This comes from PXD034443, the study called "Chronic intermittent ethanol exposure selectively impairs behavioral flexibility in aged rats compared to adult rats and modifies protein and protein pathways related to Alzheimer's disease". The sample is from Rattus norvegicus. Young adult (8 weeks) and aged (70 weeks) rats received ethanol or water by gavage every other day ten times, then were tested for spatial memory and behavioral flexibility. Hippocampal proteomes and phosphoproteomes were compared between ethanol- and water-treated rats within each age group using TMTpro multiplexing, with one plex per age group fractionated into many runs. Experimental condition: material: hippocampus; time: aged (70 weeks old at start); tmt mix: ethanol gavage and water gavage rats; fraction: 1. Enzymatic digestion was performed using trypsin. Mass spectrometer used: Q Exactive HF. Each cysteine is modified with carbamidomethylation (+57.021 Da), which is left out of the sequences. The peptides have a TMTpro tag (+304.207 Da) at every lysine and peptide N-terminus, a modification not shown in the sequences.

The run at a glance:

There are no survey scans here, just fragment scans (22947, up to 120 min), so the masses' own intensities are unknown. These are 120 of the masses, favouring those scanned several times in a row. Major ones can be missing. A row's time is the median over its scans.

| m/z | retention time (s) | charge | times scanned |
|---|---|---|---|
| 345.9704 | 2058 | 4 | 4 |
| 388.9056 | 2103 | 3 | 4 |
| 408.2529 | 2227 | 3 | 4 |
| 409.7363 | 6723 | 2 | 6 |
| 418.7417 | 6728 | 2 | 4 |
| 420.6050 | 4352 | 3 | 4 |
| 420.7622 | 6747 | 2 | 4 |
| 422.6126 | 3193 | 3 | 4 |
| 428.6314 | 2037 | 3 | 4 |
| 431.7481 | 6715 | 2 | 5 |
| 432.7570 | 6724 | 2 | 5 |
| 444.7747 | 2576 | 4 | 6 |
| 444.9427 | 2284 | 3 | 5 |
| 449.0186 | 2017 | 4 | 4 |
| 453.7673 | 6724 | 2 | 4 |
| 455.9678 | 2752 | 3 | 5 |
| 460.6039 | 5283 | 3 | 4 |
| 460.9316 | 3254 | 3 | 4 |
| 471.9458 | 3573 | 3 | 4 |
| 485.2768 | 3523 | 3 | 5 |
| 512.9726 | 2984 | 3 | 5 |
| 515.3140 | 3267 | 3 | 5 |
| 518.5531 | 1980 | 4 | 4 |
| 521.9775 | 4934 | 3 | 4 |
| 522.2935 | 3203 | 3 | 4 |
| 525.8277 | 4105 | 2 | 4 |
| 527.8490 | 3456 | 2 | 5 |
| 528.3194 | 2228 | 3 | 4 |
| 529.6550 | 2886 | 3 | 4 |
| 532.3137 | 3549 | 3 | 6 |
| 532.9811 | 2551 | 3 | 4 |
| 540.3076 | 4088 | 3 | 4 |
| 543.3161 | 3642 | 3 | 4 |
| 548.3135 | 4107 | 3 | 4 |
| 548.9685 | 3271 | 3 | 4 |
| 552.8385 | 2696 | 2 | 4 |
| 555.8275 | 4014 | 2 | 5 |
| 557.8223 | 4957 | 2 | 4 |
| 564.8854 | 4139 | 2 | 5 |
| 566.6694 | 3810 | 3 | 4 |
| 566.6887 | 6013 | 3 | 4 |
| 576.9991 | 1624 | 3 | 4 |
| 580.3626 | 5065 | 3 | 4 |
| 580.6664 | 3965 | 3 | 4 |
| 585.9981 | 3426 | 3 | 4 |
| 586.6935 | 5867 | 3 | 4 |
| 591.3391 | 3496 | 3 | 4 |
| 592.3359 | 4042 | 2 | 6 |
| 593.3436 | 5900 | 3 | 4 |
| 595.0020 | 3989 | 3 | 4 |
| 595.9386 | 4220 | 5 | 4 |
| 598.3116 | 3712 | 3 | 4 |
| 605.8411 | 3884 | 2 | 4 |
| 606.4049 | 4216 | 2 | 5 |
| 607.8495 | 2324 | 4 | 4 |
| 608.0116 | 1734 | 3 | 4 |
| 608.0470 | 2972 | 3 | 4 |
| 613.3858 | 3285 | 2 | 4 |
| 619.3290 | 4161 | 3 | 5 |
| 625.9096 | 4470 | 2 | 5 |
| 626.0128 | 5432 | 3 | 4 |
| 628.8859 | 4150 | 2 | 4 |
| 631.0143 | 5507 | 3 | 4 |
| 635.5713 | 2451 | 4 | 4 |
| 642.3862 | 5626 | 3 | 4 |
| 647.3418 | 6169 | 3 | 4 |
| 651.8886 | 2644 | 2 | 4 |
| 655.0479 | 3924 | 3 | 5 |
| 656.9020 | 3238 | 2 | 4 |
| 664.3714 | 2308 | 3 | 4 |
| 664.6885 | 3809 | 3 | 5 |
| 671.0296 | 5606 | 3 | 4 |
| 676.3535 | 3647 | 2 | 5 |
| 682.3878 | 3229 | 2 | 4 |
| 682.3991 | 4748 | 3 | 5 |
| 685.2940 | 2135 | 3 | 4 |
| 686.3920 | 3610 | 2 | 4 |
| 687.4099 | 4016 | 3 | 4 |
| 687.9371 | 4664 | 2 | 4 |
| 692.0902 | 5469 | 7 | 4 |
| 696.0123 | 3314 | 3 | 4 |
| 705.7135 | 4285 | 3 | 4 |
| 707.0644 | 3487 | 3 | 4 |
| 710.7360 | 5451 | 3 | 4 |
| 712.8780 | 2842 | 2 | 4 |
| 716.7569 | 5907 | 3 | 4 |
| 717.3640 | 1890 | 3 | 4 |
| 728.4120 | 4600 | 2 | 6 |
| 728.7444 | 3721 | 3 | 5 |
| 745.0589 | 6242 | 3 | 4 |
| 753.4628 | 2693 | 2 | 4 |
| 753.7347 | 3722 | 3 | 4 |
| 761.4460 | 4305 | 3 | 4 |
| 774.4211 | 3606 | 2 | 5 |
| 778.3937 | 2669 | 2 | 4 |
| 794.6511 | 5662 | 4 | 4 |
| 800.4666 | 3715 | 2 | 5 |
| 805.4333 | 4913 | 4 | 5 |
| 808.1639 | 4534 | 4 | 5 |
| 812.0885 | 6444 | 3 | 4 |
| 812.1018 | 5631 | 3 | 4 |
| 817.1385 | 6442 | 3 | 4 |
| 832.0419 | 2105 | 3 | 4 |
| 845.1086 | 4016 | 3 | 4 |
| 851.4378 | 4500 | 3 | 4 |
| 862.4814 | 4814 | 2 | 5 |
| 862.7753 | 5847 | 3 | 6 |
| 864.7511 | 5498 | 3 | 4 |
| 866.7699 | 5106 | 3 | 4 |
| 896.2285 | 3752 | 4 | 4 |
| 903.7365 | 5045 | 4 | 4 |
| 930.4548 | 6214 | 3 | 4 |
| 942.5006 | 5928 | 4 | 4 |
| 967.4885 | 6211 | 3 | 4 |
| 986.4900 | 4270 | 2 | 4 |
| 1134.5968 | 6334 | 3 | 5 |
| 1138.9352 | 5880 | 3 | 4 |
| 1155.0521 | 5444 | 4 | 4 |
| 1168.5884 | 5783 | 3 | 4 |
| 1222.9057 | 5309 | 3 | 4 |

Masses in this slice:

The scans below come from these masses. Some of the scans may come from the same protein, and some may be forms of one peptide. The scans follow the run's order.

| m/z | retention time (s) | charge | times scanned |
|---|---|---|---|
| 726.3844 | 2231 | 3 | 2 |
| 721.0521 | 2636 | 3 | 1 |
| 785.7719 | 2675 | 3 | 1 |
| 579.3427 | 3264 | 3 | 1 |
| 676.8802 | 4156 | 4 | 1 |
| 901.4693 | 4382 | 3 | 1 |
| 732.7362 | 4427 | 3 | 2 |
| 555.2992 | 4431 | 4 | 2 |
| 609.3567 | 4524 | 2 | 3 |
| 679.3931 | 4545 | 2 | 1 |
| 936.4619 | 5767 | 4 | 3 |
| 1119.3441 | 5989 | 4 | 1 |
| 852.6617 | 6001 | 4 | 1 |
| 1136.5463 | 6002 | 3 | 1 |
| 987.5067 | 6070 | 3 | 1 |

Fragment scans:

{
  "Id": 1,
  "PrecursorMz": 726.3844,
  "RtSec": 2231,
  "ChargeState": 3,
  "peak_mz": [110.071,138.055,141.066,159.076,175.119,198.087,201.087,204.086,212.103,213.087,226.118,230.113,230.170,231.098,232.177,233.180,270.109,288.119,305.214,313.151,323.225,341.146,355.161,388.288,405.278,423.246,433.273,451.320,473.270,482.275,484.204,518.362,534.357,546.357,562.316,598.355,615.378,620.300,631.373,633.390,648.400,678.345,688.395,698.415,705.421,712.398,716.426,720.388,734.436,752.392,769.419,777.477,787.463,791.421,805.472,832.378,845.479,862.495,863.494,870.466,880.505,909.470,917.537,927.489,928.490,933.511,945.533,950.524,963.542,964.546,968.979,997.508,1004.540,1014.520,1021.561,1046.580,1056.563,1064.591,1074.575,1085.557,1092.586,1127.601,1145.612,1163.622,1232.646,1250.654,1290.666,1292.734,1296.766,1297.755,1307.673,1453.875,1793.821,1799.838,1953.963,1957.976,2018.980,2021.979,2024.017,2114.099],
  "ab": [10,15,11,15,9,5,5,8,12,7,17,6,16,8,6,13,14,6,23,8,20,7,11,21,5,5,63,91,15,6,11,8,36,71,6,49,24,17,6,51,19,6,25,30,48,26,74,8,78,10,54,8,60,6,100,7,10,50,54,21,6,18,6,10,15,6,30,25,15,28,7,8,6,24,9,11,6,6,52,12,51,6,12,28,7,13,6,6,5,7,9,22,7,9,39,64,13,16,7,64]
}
Matched peaks: y1 +K = 451.320; y2 +M[+15.9949] = 598.355; y3 +N = 712.398; y4 +G = 769.419; y5 +T = 870.466; y6 +G = 927.489; y7 +S = 1014.520; y8 +A = 1085.557; b1 +Q = 433.273; b2 +I = 546.357; b3 +S = 633.390; b4 +T = 734.436; b5 +A = 805.472; b6 +G = 862.495; b7 +T = 963.542; b8 +E = 1092.586; b9 +A = 1163.622; b10 +S = 1250.654; b11 +G = 1307.673; y2-CH4SO = 534.357; y3-CH4SO = 648.400; y4-CH4SO = 705.421; y4-NH3 = 752.392; y6-CH4SO = 863.494; y6-H2O = 909.470; y7-CH4SO = 950.524; y8-CH4SO = 1021.561; b3-H2O = 615.378; b4-H2O = 716.426; b5-H2O = 787.463; b7-H2O = 945.533; b8-H2O = 1074.575; b9-H2O = 1145.612; b10-H2O = 1232.646; a1 = 405.278; a2 = 518.362; a5 = 777.477; a8 = 1064.591; int(GT-H2O) = 141.066; int(GT) = 159.076; int(EA) = 201.087; int(TAG-H2O) = 212.103; int(TE-H2O) = 213.087; int(TAG) = 230.113; int(TE) = 231.098; int(GTE-H2O) = 270.109; int(GTE) = 288.119; cleaved tag = 305.214
Proposed sequence: QISTAGTEASGTGNM[+15.9949]K, 99%
Protein: Glycogen phosphorylase, brain form (Pygb, P53534) (or a close relative)

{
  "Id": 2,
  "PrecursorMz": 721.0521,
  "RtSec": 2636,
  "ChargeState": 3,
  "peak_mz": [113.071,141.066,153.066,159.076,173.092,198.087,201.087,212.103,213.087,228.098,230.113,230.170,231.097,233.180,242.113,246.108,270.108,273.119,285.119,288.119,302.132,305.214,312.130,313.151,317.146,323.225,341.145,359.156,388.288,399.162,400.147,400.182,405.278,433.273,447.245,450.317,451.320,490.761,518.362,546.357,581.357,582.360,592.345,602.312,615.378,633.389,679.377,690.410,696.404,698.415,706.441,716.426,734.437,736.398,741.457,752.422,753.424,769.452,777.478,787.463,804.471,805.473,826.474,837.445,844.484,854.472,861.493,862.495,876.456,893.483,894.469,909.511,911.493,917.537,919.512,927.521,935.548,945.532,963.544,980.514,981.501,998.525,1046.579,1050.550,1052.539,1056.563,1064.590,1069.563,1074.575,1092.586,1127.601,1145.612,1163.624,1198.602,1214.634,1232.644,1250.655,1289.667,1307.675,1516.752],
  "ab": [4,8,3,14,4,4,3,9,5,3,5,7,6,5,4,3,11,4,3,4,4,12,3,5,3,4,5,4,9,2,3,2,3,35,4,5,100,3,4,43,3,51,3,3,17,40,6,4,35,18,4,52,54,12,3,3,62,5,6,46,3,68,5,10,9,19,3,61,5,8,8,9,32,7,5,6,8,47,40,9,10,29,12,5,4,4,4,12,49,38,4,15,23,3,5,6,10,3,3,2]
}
Compared with scan 1, the neutral mass is about 16.00 Da lighter. Shared peaks include that scan's b5, b6, b7, b8, b9, b10, b11 and y1. Shifted by that mass: that scan's y2 to 582.360, y3 to 696.404, y4 to 753.424, y5 to 854.472, y6 to 911.493.
Matched peaks: y1 +K = 451.320; y2 +M = 582.360; y3 +N = 696.404; y4 +G = 753.424; y5 +T = 854.472; y6 +G = 911.493; y7 +S = 998.525; y8 +A = 1069.563; y9 +E = 1198.602; b1 +Q = 433.273; b2 +I = 546.357; b3 +S = 633.389; b4 +T = 734.437; b5 +A = 805.473; b6 +G = 862.495; b7 +T = 963.544; b8 +E = 1092.586; b9 +A = 1163.624; b10 +S = 1250.655; b11 +G = 1307.675; y3-NH3 = 679.377; y4-NH3 = 736.398; y5-NH3 = 837.445; y6-H2O = 893.483; y6-NH3 = 894.469; y6-H2O^2+ = 447.245; y7-H2O = 980.514; y7-NH3 = 981.501; y7-H2O^2+ = 490.761; y8-NH3 = 1052.539; b3-H2O = 615.378; b4-H2O = 716.426; b5-H2O = 787.463; b6-H2O = 844.484; b7-H2O = 945.532; b8-H2O = 1074.575; b9-H2O = 1145.612; b10-H2O = 1232.644; b11-H2O = 1289.667; a1 = 405.278; a2 = 518.362; a4 = 706.441; a5 = 777.478; a7 = 935.548; a8 = 1064.590; int(GT-H2O) = 141.066; int(GT) = 159.076; int(TA) = 173.092; int(EA) = 201.087; int(TAG-H2O) = 212.103; int(TE-H2O) = 213.087; int(SGT-H2O) = 228.098; int(TAG) = 230.113; int(TE) = 231.097; int(SGT) = 246.108; int(GTE-H2O) = 270.108; int(TGN) = 273.119; int(GTE) = 288.119; int(TEA) = 302.132; int(STAG) = 317.146; int(AGTE) = 359.156; cleaved tag = 305.214
Proposed sequence: QISTAGTEASGTGNMK, 99%
Protein: Glycogen phosphorylase, brain form (Pygb, P53534) (or a close relative)

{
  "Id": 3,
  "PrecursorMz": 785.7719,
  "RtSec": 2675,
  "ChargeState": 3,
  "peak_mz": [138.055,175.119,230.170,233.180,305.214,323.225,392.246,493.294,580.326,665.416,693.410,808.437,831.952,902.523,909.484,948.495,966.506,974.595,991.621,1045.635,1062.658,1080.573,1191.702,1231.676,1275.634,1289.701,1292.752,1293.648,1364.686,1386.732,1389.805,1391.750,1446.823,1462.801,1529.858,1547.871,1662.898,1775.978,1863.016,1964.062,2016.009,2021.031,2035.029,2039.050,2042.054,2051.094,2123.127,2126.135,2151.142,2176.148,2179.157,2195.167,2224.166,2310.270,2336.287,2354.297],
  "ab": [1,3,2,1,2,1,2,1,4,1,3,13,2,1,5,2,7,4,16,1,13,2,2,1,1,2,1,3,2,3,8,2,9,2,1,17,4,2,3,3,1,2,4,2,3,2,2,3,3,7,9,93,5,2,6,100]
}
Matched peaks: y1 +R = 175.119; y6 = 991.621; y7 +A = 1062.658; y8 +E = 1191.702; y9 +T = 1292.752; y10 +P = 1389.805; y11 +G = 1446.823; y12 +T = 1547.871; y13 +D = 1662.898; y13^2+ = 831.952; y14 +I = 1775.978; y15 +S = 1863.016; y16 +T = 1964.062; b1 +S = 392.246; b2 +T = 493.294; b3 +S = 580.326; b4 +I = 693.410; b5 +D = 808.437; b6 +T = 909.484; b7 +G = 966.506; b10 +PTE = 1293.648; b11 +A = 1364.686; y6-NH3 = 974.595; y7-NH3 = 1045.635; y12-H2O = 1529.858; b7-H2O = 948.495; b10-H2O = 1275.634; a4 = 665.416; cleaved tag = 305.214
Proposed sequence: STSIDTGPTEAPSSLKR, 99%
Protein: Intersectin-1 (Itsn1, Q9WVE9)

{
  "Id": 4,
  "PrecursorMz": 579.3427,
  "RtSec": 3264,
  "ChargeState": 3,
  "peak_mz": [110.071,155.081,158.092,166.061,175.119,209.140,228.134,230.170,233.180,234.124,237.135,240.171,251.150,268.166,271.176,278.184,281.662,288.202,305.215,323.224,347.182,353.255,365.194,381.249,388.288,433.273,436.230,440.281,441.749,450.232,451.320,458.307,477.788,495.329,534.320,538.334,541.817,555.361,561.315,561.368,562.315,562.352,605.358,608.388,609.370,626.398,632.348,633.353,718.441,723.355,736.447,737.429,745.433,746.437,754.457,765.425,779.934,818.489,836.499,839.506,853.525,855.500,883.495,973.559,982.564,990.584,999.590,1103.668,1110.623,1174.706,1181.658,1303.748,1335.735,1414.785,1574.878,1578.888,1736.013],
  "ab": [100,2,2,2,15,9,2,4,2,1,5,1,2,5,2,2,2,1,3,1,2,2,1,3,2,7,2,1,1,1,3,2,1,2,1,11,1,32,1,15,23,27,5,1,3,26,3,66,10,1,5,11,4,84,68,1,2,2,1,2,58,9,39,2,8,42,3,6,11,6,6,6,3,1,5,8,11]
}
Matched peaks: y1 +R = 175.119; y2 +L = 288.202; y4 +GL = 458.307; y5 +P = 555.361; y5^2+ = 278.184; y6 +A = 626.398; y7 +Q = 754.457; y8 +V = 853.525; y9 +H = 990.584; y10 +I = 1103.668; y11 +A = 1174.706; y12 +E = 1303.748; b1 +Q = 433.273; b2 +E = 562.315; b3 +A = 633.353; b4 +I = 746.437; b5 +H = 883.495; b6 +V = 982.564; b7 +Q = 1110.623; b8 +A = 1181.658; b10 +PG = 1335.735; y1-NH3 = 158.092; y2-NH3 = 271.176; y5-NH3 = 538.334; y6-NH3 = 609.370; y7-NH3 = 737.429; y8-NH3 = 836.499; y9-NH3 = 973.559; a2 = 534.320; a3 = 605.358; a4 = 718.441; a5 = 855.500; parent = 1736.013; int(PG) = 155.081; int(HV-CO) = 209.140; int(VQ) = 228.134; int(HV) = 237.135; int(IH) = 251.150; int(PGL) = 268.166; int(HVQ) = 365.194; int(PGLL) = 381.249; int(HVQA) = 436.230; immonium H = 110.071; cleaved tag = 305.215
Proposed sequence: QEAIHVQAPGLLR, 99%
Protein: Myotubularin-related protein 12 (Mtmr12, Q5FVM6)

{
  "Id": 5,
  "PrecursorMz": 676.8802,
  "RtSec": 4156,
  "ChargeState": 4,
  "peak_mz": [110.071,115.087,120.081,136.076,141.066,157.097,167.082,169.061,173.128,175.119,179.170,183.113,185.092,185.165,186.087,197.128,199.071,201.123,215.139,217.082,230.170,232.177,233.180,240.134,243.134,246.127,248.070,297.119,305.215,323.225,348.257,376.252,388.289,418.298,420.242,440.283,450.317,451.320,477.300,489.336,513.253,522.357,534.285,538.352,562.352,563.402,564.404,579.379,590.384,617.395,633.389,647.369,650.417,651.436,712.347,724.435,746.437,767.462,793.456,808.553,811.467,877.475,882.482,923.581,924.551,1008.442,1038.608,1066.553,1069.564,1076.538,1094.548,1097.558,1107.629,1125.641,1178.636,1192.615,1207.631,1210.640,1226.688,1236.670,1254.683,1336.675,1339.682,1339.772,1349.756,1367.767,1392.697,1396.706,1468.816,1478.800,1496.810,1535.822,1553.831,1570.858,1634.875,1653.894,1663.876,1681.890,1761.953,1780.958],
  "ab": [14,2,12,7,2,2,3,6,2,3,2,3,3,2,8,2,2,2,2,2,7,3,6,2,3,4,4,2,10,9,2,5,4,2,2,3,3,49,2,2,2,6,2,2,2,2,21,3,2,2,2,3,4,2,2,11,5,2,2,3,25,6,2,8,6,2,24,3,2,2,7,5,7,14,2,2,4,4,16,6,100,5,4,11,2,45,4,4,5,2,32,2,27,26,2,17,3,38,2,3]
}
Matched peaks: y1 +K = 451.320; y2 +L = 564.404; y3 +C = 724.435; y4 +S = 811.467; y5 +I = 924.551; b1 +A = 376.252; b2 +K = 808.553; b3 +D = 923.581; b4 +D = 1038.608; b5 +S = 1125.641; b6 +E = 1254.683; b7 +L = 1367.767; b8 +E = 1496.810; b9 +G = 1553.831; b10 +Q = 1681.890; b11 +V = 1780.958; y4-H2O = 793.456; b5-H2O = 1107.629; b6-H2O = 1236.670; b7-H2O = 1349.756; b8-H2O = 1478.800; b9-H2O = 1535.822; b10-H2O = 1663.876; a1 = 348.257; a6 = 1226.688; a7 = 1339.772; a8 = 1468.816; a10 = 1653.894; int(IS-CO) = 173.128; int(IS-H2O) = 183.113; int(GQ) = 186.087; int(SE-H2O) = 199.071; int(IS) = 201.123; int(EL-CO) = 215.139; int(SE) = 217.082; int(EL) = 243.134; int(SC) = 248.070; cleaved tag = 305.215
Proposed sequence: AKDDSELEGQVISCLK, 99%
Protein: Golgi apparatus protein 1 (Glg1, Q62638)

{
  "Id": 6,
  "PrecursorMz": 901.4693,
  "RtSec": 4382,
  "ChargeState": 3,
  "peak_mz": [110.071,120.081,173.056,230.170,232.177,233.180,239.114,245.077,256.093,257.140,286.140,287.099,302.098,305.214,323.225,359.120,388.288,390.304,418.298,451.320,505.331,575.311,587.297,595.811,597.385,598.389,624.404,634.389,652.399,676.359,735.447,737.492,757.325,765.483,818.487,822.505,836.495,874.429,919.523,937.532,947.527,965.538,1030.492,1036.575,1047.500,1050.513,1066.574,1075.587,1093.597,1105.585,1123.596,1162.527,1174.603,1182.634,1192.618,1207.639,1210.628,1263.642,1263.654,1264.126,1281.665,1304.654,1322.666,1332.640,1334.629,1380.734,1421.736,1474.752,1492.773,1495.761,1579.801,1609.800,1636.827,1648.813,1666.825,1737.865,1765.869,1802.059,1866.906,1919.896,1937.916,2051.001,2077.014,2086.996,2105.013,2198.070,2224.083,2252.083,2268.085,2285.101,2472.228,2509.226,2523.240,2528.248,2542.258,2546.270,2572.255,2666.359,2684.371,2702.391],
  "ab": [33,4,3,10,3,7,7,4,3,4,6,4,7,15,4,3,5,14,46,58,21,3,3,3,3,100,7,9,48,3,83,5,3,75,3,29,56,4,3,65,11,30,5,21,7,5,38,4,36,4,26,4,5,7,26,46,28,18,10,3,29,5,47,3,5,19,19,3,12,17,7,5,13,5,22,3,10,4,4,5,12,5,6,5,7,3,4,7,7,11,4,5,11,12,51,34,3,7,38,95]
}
Matched peaks: y1 +K = 451.320; y2 +F = 598.389; y3 +H = 735.447; y4 +T = 836.495; y5 +E = 965.538; y6 +A = 1036.575; y7 +G = 1093.597; y8 +N = 1207.639; y9 +D = 1322.666; y10 +V = 1421.736; y11 +A = 1492.773; y12 +S = 1579.801; y13 +G = 1636.827; y14 +E = 1765.869; y16 +GD = 1937.916; y17 +L = 2051.001; y18 +F = 2198.070; y19 +S = 2285.101; b1 +I = 418.298; b2 +S = 505.331; b3 +F = 652.399; b4 +L = 765.483; b5 +G = 822.505; b6 +D = 937.532; b7 +E = 1066.574; b8 +G = 1123.596; b9 +S = 1210.628; b10 +A = 1281.665; b11 +V = 1380.734; b12 +D = 1495.761; b13 +N = 1609.800; b14 +G = 1666.825; b15 +A = 1737.865; b16 +E = 1866.906; b18 +TH = 2105.013; b19 +F = 2252.083; y4-H2O = 818.487; y5-H2O = 947.527; y7-H2O = 1075.587; y8-NH3^2+ = 595.811; y9-H2O = 1304.654; y11-H2O = 1474.752; y14-H2O^2+ = 874.429; y16-H2O = 1919.896; y19-NH3 = 2268.085; b3-H2O = 634.389; b6-H2O = 919.523; b8-H2O = 1105.585; b9-H2O = 1192.618; b10-H2O = 1263.654; b14-H2O = 1648.813; b18-H2O = 2086.996; a1 = 390.304; a3 = 624.404; a4 = 737.492; a9 = 1182.634; a18 = 2077.014; a19 = 2224.083; parent = 2702.391; int(GD) = 173.056; int(TH) = 239.114; int(DE) = 245.077; int(LGD) = 286.140; int(DNG) = 287.099; int(GDE) = 302.098; int(GDEG) = 359.120; immonium H = 110.071; immonium F = 120.081; cleaved tag = 305.214
Proposed sequence: ISFLGDEGSAVDNGAETHFK, 99%
Protein: Myotubularin-related protein 12 (Mtmr12, Q5FVM6)

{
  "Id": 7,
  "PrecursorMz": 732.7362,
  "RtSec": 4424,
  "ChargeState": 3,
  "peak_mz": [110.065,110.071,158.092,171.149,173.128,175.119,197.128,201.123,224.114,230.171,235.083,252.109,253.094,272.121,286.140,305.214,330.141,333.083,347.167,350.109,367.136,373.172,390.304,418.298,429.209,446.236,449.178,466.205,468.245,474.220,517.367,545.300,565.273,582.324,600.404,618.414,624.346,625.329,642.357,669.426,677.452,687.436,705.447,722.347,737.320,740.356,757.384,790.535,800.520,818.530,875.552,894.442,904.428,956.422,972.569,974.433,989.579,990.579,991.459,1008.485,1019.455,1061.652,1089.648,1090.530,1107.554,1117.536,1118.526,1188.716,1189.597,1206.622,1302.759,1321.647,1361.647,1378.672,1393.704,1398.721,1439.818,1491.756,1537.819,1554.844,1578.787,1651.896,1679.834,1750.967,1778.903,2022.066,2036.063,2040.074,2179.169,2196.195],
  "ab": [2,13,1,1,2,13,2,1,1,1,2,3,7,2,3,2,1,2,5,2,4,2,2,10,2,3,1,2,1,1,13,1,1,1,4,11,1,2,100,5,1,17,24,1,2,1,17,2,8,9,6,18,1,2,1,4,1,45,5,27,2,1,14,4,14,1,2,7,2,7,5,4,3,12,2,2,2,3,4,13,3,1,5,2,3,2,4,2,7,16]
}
Matched peaks: y1 +R = 175.119; y3 +GD = 347.167; y4 +V = 446.236; y5 +V = 545.300; y6 +P = 642.357; y7 +D = 757.384; y8 +H = 894.442; y9 +N = 1008.485; y10 +V = 1107.554; y11 +V = 1206.622; y12 +D = 1321.647; y13 +G = 1378.672; y14 +I = 1491.756; y15 +S = 1578.787; y16 +T = 1679.834; y17 +V = 1778.903; b1 +L = 418.298; b2 +V = 517.367; b3 +T = 618.414; b4 +S = 705.447; b5 +I = 818.530; b6 +G = 875.552; b7 +D = 990.579; b8 +V = 1089.648; b9 +V = 1188.716; b10 +N = 1302.759; b11 +H = 1439.818; b12 +D = 1554.844; b13 +P = 1651.896; b14 +V = 1750.967; b17 +VGD = 2022.066; y1-NH3 = 158.092; y3-NH3 = 330.141; y4-NH3 = 429.209; y6-H2O = 624.346; y6-NH3 = 625.329; y7-NH3 = 740.356; y9-NH3 = 991.459; y10-NH3 = 1090.530; y11-NH3 = 1189.597; y13-NH3 = 1361.647; b3-H2O = 600.404; b4-H2O = 687.436; b5-H2O = 800.520; b7-H2O = 972.569; b12-NH3 = 1537.819; a1 = 390.304; a4 = 677.452; a5 = 790.535; a8 = 1061.652; parent = 2196.195; int(VT-CO) = 173.128; int(PV) = 197.128; int(VT) = 201.123; int(NH-CO) = 224.114; int(NH) = 252.109; int(HD) = 253.094; int(IGD) = 286.140; int(NHD) = 367.136; int(SIGD) = 373.172; int(VNHD) = 466.205; int(PVVGD) = 468.245; immonium H = 110.071; cleaved tag = 305.214
Proposed sequence: LVTSIGDVVNHDPVVGDR, 99%
Protein: Glycogen phosphorylase, brain form (Pygb, P53534)

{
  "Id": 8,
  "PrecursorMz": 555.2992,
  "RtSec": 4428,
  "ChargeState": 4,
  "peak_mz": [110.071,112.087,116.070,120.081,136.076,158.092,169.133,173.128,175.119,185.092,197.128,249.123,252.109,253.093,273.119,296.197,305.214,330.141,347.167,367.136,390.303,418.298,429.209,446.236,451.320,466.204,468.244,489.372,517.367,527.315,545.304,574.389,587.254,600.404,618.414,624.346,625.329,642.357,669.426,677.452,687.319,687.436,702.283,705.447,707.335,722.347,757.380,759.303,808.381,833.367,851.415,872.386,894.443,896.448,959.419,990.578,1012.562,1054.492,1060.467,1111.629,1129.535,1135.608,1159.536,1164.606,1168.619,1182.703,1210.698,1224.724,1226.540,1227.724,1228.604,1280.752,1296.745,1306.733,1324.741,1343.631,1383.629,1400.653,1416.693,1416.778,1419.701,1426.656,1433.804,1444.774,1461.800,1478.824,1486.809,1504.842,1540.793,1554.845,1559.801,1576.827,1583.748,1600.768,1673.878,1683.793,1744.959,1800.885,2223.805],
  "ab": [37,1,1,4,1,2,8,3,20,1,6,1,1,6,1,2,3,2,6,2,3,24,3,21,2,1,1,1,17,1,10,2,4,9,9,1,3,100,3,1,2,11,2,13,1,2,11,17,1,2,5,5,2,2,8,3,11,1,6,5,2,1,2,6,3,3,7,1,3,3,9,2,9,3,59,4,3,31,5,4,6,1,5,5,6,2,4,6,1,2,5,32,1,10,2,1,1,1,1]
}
Against scan 7, the neutral mass is about 21.98 Da heavier. Shared peaks include that scan's b4, y1, y3, y4, y5, y6, y7 and y8. Shifted by that mass: scan 7's b7 to 1012.562, b8 to 1111.629, b9 to 1210.698, b10 to 1324.741, b11 to 1461.800.
Matched peaks: y1 +R = 175.119; y3 +GD = 347.167; y4 +V = 446.236; y5 +V = 545.304; y6 +P = 642.357; y7 +D = 757.380; y8 +H = 894.443; y12 = 1343.631; y13 +G = 1400.653; y15 +SI = 1600.768; y16^2+ +T = 851.415; y17 +V = 1800.885; b1 +L = 418.298; b2 +V = 517.367; b3 +T = 618.414; b4 +S = 705.447; b7 +IGD[+21.9819] = 1012.562; b8 +V = 1111.629; b9 +V = 1210.698; b10 +N = 1324.741; b11 +H = 1461.800; b12 +D = 1576.827; b13 +P = 1673.878; y1-NH3 = 158.092; y2-NH3 = 273.119; y3-NH3 = 330.141; y4-NH3 = 429.209; y6-H2O = 624.346; y6-NH3 = 625.329; y13-NH3 = 1383.629; y15-NH3 = 1583.748; y16-H2O = 1683.793; b3-H2O = 600.404; b4-H2O = 687.436; b10-H2O = 1306.733; b11-NH3 = 1444.774; b12-NH3 = 1559.801; a1 = 390.303; a2 = 489.372; a4 = 677.452; a9 = 1182.703; a10 = 1296.745; a11 = 1433.804; int(PV-CO) = 169.133; int(PV) = 197.128; int(NH) = 252.109; int(HD) = 253.093; int(PVV) = 296.197; int(NHD) = 367.136; int(VNHD) = 466.204; int(PVVGD) = 468.244; immonium H = 110.071; immonium R-NH3 = 112.087; cleaved tag = 305.214
Proposed sequence: LVTSIGDVVNHDPVVGDR with a sodium ion in place of a proton (+21.982 Da); the site is not settled, 90%
Protein: Glycogen phosphorylase, brain form (Pygb, P53534)

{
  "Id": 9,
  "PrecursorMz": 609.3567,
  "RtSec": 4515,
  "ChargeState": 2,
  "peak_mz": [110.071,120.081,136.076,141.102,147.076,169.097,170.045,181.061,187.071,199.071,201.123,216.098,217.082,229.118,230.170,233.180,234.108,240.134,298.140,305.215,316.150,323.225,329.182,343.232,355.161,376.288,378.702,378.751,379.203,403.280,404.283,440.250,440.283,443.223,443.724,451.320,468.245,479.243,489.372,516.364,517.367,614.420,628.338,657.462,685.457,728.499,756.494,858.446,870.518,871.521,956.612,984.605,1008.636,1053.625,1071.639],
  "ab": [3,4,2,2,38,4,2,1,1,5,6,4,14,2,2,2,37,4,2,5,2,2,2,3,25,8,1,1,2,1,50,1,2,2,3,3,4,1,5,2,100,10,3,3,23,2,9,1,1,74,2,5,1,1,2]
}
Matched peaks: y1 +Q = 147.076; y2 +S = 234.108; b1 +V = 404.283; b2 +I = 517.367; b3 +P = 614.420; b4 +A = 685.457; b5 +A = 756.494; b6 +D = 871.521; b7 +L = 984.605; b8 +S = 1071.639; y2-H2O = 216.098; y2-NH3 = 217.082; y3-H2O = 329.182; b8-H2O = 1053.625; a1 = 376.288; a2 = 489.372; a4 = 657.462; a5 = 728.499; a7 = 956.612; int(PA-CO) = 141.102; int(PA) = 169.097; int(AD) = 187.071; int(LS) = 201.123; int(DL) = 229.118; int(PAA) = 240.134; int(DLS-H2O) = 298.140; int(DLS) = 316.150; int(PAAD) = 355.161; int(PAADL) = 468.245; cleaved tag = 305.215
Proposed sequence: VIPAADLSQ, 99%
Protein: Glycogen phosphorylase, brain form (Pygb, P53534)

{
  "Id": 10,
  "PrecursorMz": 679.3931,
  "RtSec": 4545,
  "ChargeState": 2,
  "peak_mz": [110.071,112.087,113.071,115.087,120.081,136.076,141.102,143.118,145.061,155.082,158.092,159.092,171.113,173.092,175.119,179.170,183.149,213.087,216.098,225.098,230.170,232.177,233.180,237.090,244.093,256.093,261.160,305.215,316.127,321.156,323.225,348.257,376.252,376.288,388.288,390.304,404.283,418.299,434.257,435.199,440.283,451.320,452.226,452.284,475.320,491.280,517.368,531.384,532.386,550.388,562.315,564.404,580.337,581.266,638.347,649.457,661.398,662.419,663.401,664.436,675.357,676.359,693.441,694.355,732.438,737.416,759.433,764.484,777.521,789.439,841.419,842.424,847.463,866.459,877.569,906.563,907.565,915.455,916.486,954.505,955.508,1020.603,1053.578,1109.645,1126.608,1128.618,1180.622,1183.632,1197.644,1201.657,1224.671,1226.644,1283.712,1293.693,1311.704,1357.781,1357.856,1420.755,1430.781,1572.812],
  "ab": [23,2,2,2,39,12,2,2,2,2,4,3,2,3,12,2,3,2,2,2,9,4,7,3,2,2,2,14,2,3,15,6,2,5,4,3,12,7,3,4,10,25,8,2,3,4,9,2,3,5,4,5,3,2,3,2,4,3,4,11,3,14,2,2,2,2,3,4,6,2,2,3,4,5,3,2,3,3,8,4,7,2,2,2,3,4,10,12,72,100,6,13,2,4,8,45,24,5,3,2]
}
Matched peaks: y1 +R = 175.119; y3 +NY = 452.226; y4 +E = 581.266; y5 +L = 694.355; y6 +F = 841.419; y7 +I = 954.505; b1 +V = 404.283; b2 +I = 517.368; b3 +F = 664.436; b4 +L = 777.521; b5 +E = 906.563; b6 +N = 1020.603; y1-NH3 = 158.092; y2-NH3 = 321.156; y3-NH3 = 435.199; a1 = 376.288; parent = 1357.781; immonium R-NH3 = 112.087; immonium F = 120.081; immonium Y = 136.076; cleaved tag = 305.215
Proposed sequence: VIFLENYR, 99%
Protein: Glycogen phosphorylase, brain form (Pygb, P53534) (or a close relative)

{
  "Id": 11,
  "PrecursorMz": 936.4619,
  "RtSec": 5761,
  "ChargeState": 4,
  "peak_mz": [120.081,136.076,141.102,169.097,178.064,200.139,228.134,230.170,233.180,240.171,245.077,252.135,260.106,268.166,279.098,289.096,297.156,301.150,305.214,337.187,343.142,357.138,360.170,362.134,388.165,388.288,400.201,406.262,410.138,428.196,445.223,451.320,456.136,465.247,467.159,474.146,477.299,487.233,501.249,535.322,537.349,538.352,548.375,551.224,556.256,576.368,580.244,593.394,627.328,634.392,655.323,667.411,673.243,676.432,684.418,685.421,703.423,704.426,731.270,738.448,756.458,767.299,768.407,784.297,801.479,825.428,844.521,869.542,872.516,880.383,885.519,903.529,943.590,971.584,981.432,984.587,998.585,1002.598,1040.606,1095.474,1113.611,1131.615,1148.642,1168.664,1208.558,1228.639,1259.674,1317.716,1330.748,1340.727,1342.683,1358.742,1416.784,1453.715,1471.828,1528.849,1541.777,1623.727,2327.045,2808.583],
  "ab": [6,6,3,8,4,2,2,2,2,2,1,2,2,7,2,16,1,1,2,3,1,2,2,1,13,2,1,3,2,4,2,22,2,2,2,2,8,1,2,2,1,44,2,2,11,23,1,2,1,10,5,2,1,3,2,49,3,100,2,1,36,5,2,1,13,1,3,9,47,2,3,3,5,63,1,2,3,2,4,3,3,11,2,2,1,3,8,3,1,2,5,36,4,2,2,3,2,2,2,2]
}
Matched peaks: y1 +K = 451.320; y2 +S = 538.352; y3 +F = 685.421; y4 +A = 756.458; y5 +L = 869.542; y6 +E = 998.585; y7 +D = 1113.611; y8 +D = 1228.639; y9 +N = 1342.683; y11 +AQ = 1541.777; b1 +T = 406.262; b2 +A = 477.299; b3 +V = 576.368; b4 +Q = 704.426; b5 +P = 801.479; b6 +A = 872.516; b7 +V = 971.584; b8 +C = 1131.615; b9 +Q = 1259.674; b10 +V = 1358.742; b11 +I = 1471.828; b12 +G = 1528.849; y3-H2O = 667.411; y4-H2O = 738.448; y10-NH3 = 1453.715; b10-H2O = 1340.727; a3 = 548.375; a4 = 676.432; a6 = 844.521; a7 = 943.590; a10 = 1330.748; int(PA-CO) = 141.102; int(PA) = 169.097; int(VQ-CO) = 200.139; int(VQ) = 228.134; int(DE) = 245.077; int(VC) = 260.106; int(PAV) = 268.166; int(YD) = 279.098; int(CQ) = 289.096; int(QPA) = 297.156; int(TAQ) = 301.150; int(VCQ) = 388.165; int(MYD) = 410.138; int(PAVC) = 428.196; int(GMYD) = 467.159; int(NDDE) = 474.146; int(VCQV) = 487.233; int(CQVI) = 501.249; int(PAVCQ) = 556.256; int(PAVCQV) = 655.323; immonium F = 120.081; immonium Y = 136.076; cleaved tag = 305.214
Proposed sequence: TAVQPAVCQVIGMYDYTAQNDDELAFSK, 90%
Protein: Intersectin-1 (Itsn1, Q9WVE9)

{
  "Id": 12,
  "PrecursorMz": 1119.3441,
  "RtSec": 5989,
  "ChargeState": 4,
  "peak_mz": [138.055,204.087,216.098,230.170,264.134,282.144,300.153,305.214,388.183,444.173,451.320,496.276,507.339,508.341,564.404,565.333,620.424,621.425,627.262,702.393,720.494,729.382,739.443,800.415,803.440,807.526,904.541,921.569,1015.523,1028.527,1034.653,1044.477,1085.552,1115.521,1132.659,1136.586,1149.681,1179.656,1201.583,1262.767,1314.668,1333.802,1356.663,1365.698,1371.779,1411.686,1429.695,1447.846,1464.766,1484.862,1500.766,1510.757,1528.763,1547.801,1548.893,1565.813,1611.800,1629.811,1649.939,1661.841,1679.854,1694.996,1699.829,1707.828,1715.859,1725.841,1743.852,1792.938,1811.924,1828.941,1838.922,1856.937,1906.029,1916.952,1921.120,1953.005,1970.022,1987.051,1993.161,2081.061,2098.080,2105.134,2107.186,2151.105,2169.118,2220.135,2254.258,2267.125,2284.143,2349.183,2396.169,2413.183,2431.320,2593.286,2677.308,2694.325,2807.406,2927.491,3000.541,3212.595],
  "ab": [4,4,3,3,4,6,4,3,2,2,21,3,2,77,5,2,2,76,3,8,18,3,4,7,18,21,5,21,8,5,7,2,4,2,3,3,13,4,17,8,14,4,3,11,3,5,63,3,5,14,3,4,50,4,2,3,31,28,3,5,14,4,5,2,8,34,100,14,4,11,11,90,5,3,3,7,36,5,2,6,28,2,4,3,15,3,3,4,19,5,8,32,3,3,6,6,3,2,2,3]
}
Matched peaks: y1 +K = 451.320; y2 +G = 508.341; y3 +L = 621.425; y4 +V = 720.494; y5 +S = 807.526; y6 +N = 921.569; y7 +L = 1034.653; y8 +D = 1149.681; y9 +L = 1262.767; y10 +A = 1333.802; y11 +N = 1447.846; y12 +T = 1548.893; y13 +T = 1649.939; b2 +M[+15.9949]I = 565.333; b3 +H = 702.393; b4 +T = 803.440; b6 +PD = 1015.523; b8 +AD = 1201.583; b9 +L = 1314.668; b10 +D = 1429.695; b11 +V = 1528.763; b12 +T = 1629.811; b13 +N = 1743.852; b14 +I = 1856.937; b15 +L = 1970.022; b16 +Q = 2098.080; b17 +A = 2169.118; b18 +D = 2284.143; b19 +E = 2413.183; b22^2+ +PTT = 1356.663; b27 = 3212.595; y6-NH3 = 904.541; y8-NH3 = 1132.659; b4-CH4SO = 739.443; b10-CH4SO = 1365.698; b10-H2O = 1411.686; b11-CH4SO = 1464.766; b11-H2O = 1510.757; b12-CH4SO = 1565.813; b12-H2O = 1611.800; b13-CH4SO = 1679.854; b13-H2O = 1725.841; b14-CH4SO = 1792.938; b14-H2O = 1838.922; b15-CH4SO = 1906.029; b15-NH3 = 1953.005; b16-NH3 = 2081.061; b17-H2O = 2151.105; b18-CH4SO = 2220.135; b18-NH3 = 2267.125; b19-CH4SO = 2349.183; b19-NH3 = 2396.169; b21-H2O = 2593.286; b22-H2O = 2694.325; b23-H2O = 2807.406; a11 = 1500.766; a13 = 1715.859; a14 = 1828.941; int(TN) = 216.098; int(ADL) = 300.153; int(TTNA) = 388.183; int(QADE) = 444.173; int(PDADLD) = 627.262; cleaved tag = 305.214
Proposed sequence: M[+15.9949]IHTPDADLDVTNILQADEPTTLTTNALDLNSVLGK, 65% / IM[+15.9949]HTPDADLDVTNILQADEPTTLTTNALDLNSVLGK, 30%
The order of two neighbouring residues is in doubt.
Protein: Aminoacyl tRNA synthase complex-interacting multifunctional protein 2 (Aimp2, Q32PX2), if the peptide is right

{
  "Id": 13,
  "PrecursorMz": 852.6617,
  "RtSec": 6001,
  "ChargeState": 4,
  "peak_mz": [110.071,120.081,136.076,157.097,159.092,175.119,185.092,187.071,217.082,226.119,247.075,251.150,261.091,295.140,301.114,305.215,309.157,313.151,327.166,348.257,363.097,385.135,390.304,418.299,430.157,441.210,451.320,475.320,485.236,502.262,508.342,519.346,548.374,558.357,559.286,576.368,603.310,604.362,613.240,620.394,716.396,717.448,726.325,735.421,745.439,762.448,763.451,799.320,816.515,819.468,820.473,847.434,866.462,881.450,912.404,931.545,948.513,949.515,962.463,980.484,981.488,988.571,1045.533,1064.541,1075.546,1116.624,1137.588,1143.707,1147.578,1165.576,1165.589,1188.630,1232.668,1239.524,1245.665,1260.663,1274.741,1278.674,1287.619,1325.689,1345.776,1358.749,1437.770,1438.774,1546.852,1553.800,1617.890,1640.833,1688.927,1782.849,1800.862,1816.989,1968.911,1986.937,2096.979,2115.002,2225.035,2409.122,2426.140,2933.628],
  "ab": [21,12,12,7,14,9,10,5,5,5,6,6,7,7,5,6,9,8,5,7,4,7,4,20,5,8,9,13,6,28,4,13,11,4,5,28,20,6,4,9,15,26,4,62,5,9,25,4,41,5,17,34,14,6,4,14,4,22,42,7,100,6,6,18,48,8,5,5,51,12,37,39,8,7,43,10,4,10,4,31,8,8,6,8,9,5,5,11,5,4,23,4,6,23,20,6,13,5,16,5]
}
Matched peaks: y1 +R = 175.119; y4 +PTE = 502.262; y5 +T = 603.310; y6 +L = 716.396; y7 +M = 847.434; y8 +D = 962.463; y9 +L = 1075.546; y10 +L = 1188.630; y11 +H = 1325.689; y12 +L = 1438.774; y13 +D = 1553.800; y14 +S = 1640.833; y15 +C = 1800.862; y16 +W = 1986.937; y17 +Q = 2115.002; b1 +L = 418.299; b2 +T = 519.346; b3 +T = 620.394; b4 +D = 735.421; b5 +M = 866.462; b6 +D = 981.488; b8 +PS = 1165.576; y4-NH3 = 485.236; y15-H2O = 1782.849; y17-H2O = 2096.979; y18-H2O = 2225.035; y20-H2O = 2409.122; a1 = 390.304; int(PS-CO) = 157.097; int(PS) = 185.092; int(TD) = 217.082; int(DM) = 247.075; int(LH) = 251.150; int(PSQ-H2O) = 295.140; int(PSQ) = 313.151; int(CSD) = 363.097; int(PSQQ) = 441.210; immonium H = 110.071; immonium W = 159.092; cleaved tag = 305.215
Proposed sequence: LTTDMDPSQQWCSDLHLLDMLTPTER, 99%
Protein: Intersectin-1 (Itsn1, Q9WVE9)

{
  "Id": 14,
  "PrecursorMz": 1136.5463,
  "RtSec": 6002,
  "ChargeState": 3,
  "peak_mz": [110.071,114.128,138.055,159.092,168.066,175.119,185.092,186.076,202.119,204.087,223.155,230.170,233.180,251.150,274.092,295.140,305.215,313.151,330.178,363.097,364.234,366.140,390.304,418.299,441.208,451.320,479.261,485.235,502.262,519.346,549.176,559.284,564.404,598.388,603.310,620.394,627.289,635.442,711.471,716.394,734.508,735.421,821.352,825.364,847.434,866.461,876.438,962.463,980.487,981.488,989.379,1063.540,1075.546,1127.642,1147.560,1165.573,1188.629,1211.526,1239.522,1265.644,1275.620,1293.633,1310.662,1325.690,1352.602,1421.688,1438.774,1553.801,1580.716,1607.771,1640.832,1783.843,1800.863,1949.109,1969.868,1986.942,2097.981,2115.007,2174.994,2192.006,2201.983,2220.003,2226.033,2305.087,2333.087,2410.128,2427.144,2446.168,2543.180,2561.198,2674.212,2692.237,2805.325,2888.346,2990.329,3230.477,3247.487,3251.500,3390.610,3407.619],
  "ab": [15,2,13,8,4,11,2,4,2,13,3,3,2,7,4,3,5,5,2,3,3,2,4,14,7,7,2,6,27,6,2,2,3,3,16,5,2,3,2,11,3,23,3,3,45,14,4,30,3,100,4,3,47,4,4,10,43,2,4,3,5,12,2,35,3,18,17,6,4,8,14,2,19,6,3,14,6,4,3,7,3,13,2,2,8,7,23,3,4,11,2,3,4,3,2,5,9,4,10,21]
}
The same neutral mass as scan 13, in a different charge state and at about the same time. Recurring here: that scan's y10, y11, y12, y13, y14, y15, y16 and y17.
Matched peaks: y1 +R = 175.119; y4 +PTE = 502.262; y5 +T = 603.310; y6 +L = 716.394; y7 +M = 847.434; y8 +D = 962.463; y9 +L = 1075.546; y10 +L = 1188.629; y11 +H = 1325.690; y12 +L = 1438.774; y13 +D = 1553.801; y14 +S = 1640.832; y15 +C = 1800.863; y16 +W = 1986.942; y17 +Q = 2115.007; y20 +PSQ = 2427.144; y25 = 2990.329; b1 +L = 418.299; b2 +T = 519.346; b3 +T = 620.394; b4 +D = 735.421; b5 +M = 866.461; b6 +D = 981.488; b8 +PS = 1165.573; b9 +Q = 1293.633; b10 +Q = 1421.688; b11 +W = 1607.771; b14 +CSD = 1969.868; b16 +LH = 2220.003; b17 +L = 2333.087; b18 +L = 2446.168; b19 +D = 2561.198; b20 +M = 2692.237; b21 +L = 2805.325; y4-NH3 = 485.235; y15-NH3 = 1783.843; y17-NH3 = 2097.981; y18-NH3 = 2226.033; y20-NH3 = 2410.128; b8-H2O = 1147.560; b9-H2O = 1275.620; b16-H2O = 2201.983; b19-H2O = 2543.180; b20-H2O = 2674.212; b22-H2O = 2888.346; a1 = 390.304; a9 = 1265.644; a16 = 2192.006; a17 = 2305.087; parent = 3407.619; int(PS) = 185.092; int(LH-CO) = 223.155; int(LH) = 251.150; int(PSQ-H2O) = 295.140; int(PSQ) = 313.151; int(CSD) = 363.097; int(LHL) = 364.234; int(PSQQ) = 441.208; int(DLHL) = 479.261; int(WCSD) = 549.176; int(PSQQW) = 627.289; immonium H = 110.071; immonium W = 159.092; cleaved tag = 305.215
Proposed sequence: LTTDMDPSQQWCSDLHLLDMLTPTER, 99%
Protein: Intersectin-1 (Itsn1, Q9WVE9)

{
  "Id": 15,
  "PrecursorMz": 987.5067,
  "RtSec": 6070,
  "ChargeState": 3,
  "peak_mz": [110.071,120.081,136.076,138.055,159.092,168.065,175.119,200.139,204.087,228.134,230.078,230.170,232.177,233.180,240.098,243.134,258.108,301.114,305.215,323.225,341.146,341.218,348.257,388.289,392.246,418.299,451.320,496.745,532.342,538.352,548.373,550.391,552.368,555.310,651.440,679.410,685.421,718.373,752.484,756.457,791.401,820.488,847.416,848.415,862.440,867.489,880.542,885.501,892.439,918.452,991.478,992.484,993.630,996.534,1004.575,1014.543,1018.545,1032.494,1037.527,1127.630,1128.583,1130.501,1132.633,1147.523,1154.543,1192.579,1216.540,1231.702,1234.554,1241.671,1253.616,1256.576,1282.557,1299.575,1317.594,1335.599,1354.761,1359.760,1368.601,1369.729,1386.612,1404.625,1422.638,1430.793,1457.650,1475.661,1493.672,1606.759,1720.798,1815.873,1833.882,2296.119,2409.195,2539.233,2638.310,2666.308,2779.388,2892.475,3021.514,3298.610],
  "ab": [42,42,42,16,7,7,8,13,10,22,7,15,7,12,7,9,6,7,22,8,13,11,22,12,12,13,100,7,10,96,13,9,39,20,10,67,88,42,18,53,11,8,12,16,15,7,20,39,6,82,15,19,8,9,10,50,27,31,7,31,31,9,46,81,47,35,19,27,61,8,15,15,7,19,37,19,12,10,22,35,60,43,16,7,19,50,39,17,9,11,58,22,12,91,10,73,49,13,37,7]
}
Matched peaks: y1 +K = 451.320; y2 +S = 538.352; y3 +F = 685.421; y4 +A = 756.457; y5 +E = 885.501; y6 +E = 1014.543; y7 +I = 1127.630; y9 +NI = 1354.761; b1 +S = 392.246; b2 +Y = 555.310; b3 +Y = 718.373; b4 +E = 847.416; b5 +A = 918.452; b6 +N = 1032.494; b7 +D = 1147.523; b8 +S = 1234.554; b9 +T = 1335.599; b10 +S = 1422.638; b11 +A = 1493.672; b12 +I = 1606.759; b13 +N = 1720.798; b14 +I = 1833.882; y5-H2O = 867.489; y6-H2O = 996.534; b7-NH3 = 1130.501; b8-H2O = 1216.540; b9-H2O = 1317.594; b10-H2O = 1404.625; b11-H2O = 1475.661; b14-H2O = 1815.873; int(IN-CO) = 200.139; int(IN) = 228.134; int(ND) = 230.078; int(IE) = 243.134; int(AND) = 301.114; int(INI) = 341.218; immonium F = 120.081; immonium Y = 136.076; cleaved tag = 305.215
Proposed sequence: SYYEANDSTSAINIIEEAFSK, 99%
Protein: General transcription factor IIIC subunit 3 (Gtf3c3, D4A7Q9)

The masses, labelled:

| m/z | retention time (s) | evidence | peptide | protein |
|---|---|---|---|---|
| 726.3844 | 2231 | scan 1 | QISTAGTEASGTGNM[+15.9949]K | Pygb (or a close relative) |
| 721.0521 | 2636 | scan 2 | QISTAGTEASGTGNMK | Pygb (or a close relative) |
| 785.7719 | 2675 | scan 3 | STSIDTGPTEAPSSLKR | Itsn1 |
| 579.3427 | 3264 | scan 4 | QEAIHVQAPGLLR | Mtmr12 |
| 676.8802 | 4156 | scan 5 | AKDDSELEGQVISCLK | Glg1 |
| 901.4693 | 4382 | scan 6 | ISFLGDEGSAVDNGAETHFK | Mtmr12 |
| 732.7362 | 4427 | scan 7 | LVTSIGDVVNHDPVVGDR | Pygb |
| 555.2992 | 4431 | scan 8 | LVTSIGDVVNHDPVVGDR and a sodium ion in place of a proton (+21.982 Da), position not fixed by the fragments | Pygb |
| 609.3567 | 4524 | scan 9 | VIPAADLSQ | Pygb |
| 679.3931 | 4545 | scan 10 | VIFLENYR | Pygb (or a close relative) |
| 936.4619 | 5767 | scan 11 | TAVQPAVCQVIGMYDYTAQNDDELAFSK | Itsn1 |
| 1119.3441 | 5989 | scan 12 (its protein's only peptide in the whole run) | M[+15.9949]IHTPDADLDVTNILQADEPTTLTTNALDLNSVLGK (uncertain) | Aimp2, if the peptide is right (rests on one peptide) |
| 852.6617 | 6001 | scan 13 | LTTDMDPSQQWCSDLHLLDMLTPTER | Itsn1 |
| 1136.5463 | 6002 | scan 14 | LTTDMDPSQQWCSDLHLLDMLTPTER | Itsn1 |
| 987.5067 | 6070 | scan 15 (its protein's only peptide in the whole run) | SYYEANDSTSAINIIEEAFSK | Gtf3c3 (rests on one peptide) |

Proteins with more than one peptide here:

- Scans 1, 2, 7, 8, 9 and 10: 4 peptides of Glycogen phosphorylase, brain form (Pygb, P53534). These scans cover residues 623-640, 643-650 and 657-681 of its 838 residues. 2 of the peptides could also come from a close relative.
- Scans 3, 11, 13 and 14: 3 peptides of Intersectin-1 (Itsn1, Q9WVE9). These scans cover residues 968-984, 1143-1170 and 1203-1228 of its 1713 residues.
- Scans 4 and 6: 2 peptides of Myotubularin-related protein 12 (Mtmr12, Q5FVM6). These scans cover residues 83-102 and 686-698 of its 748 residues.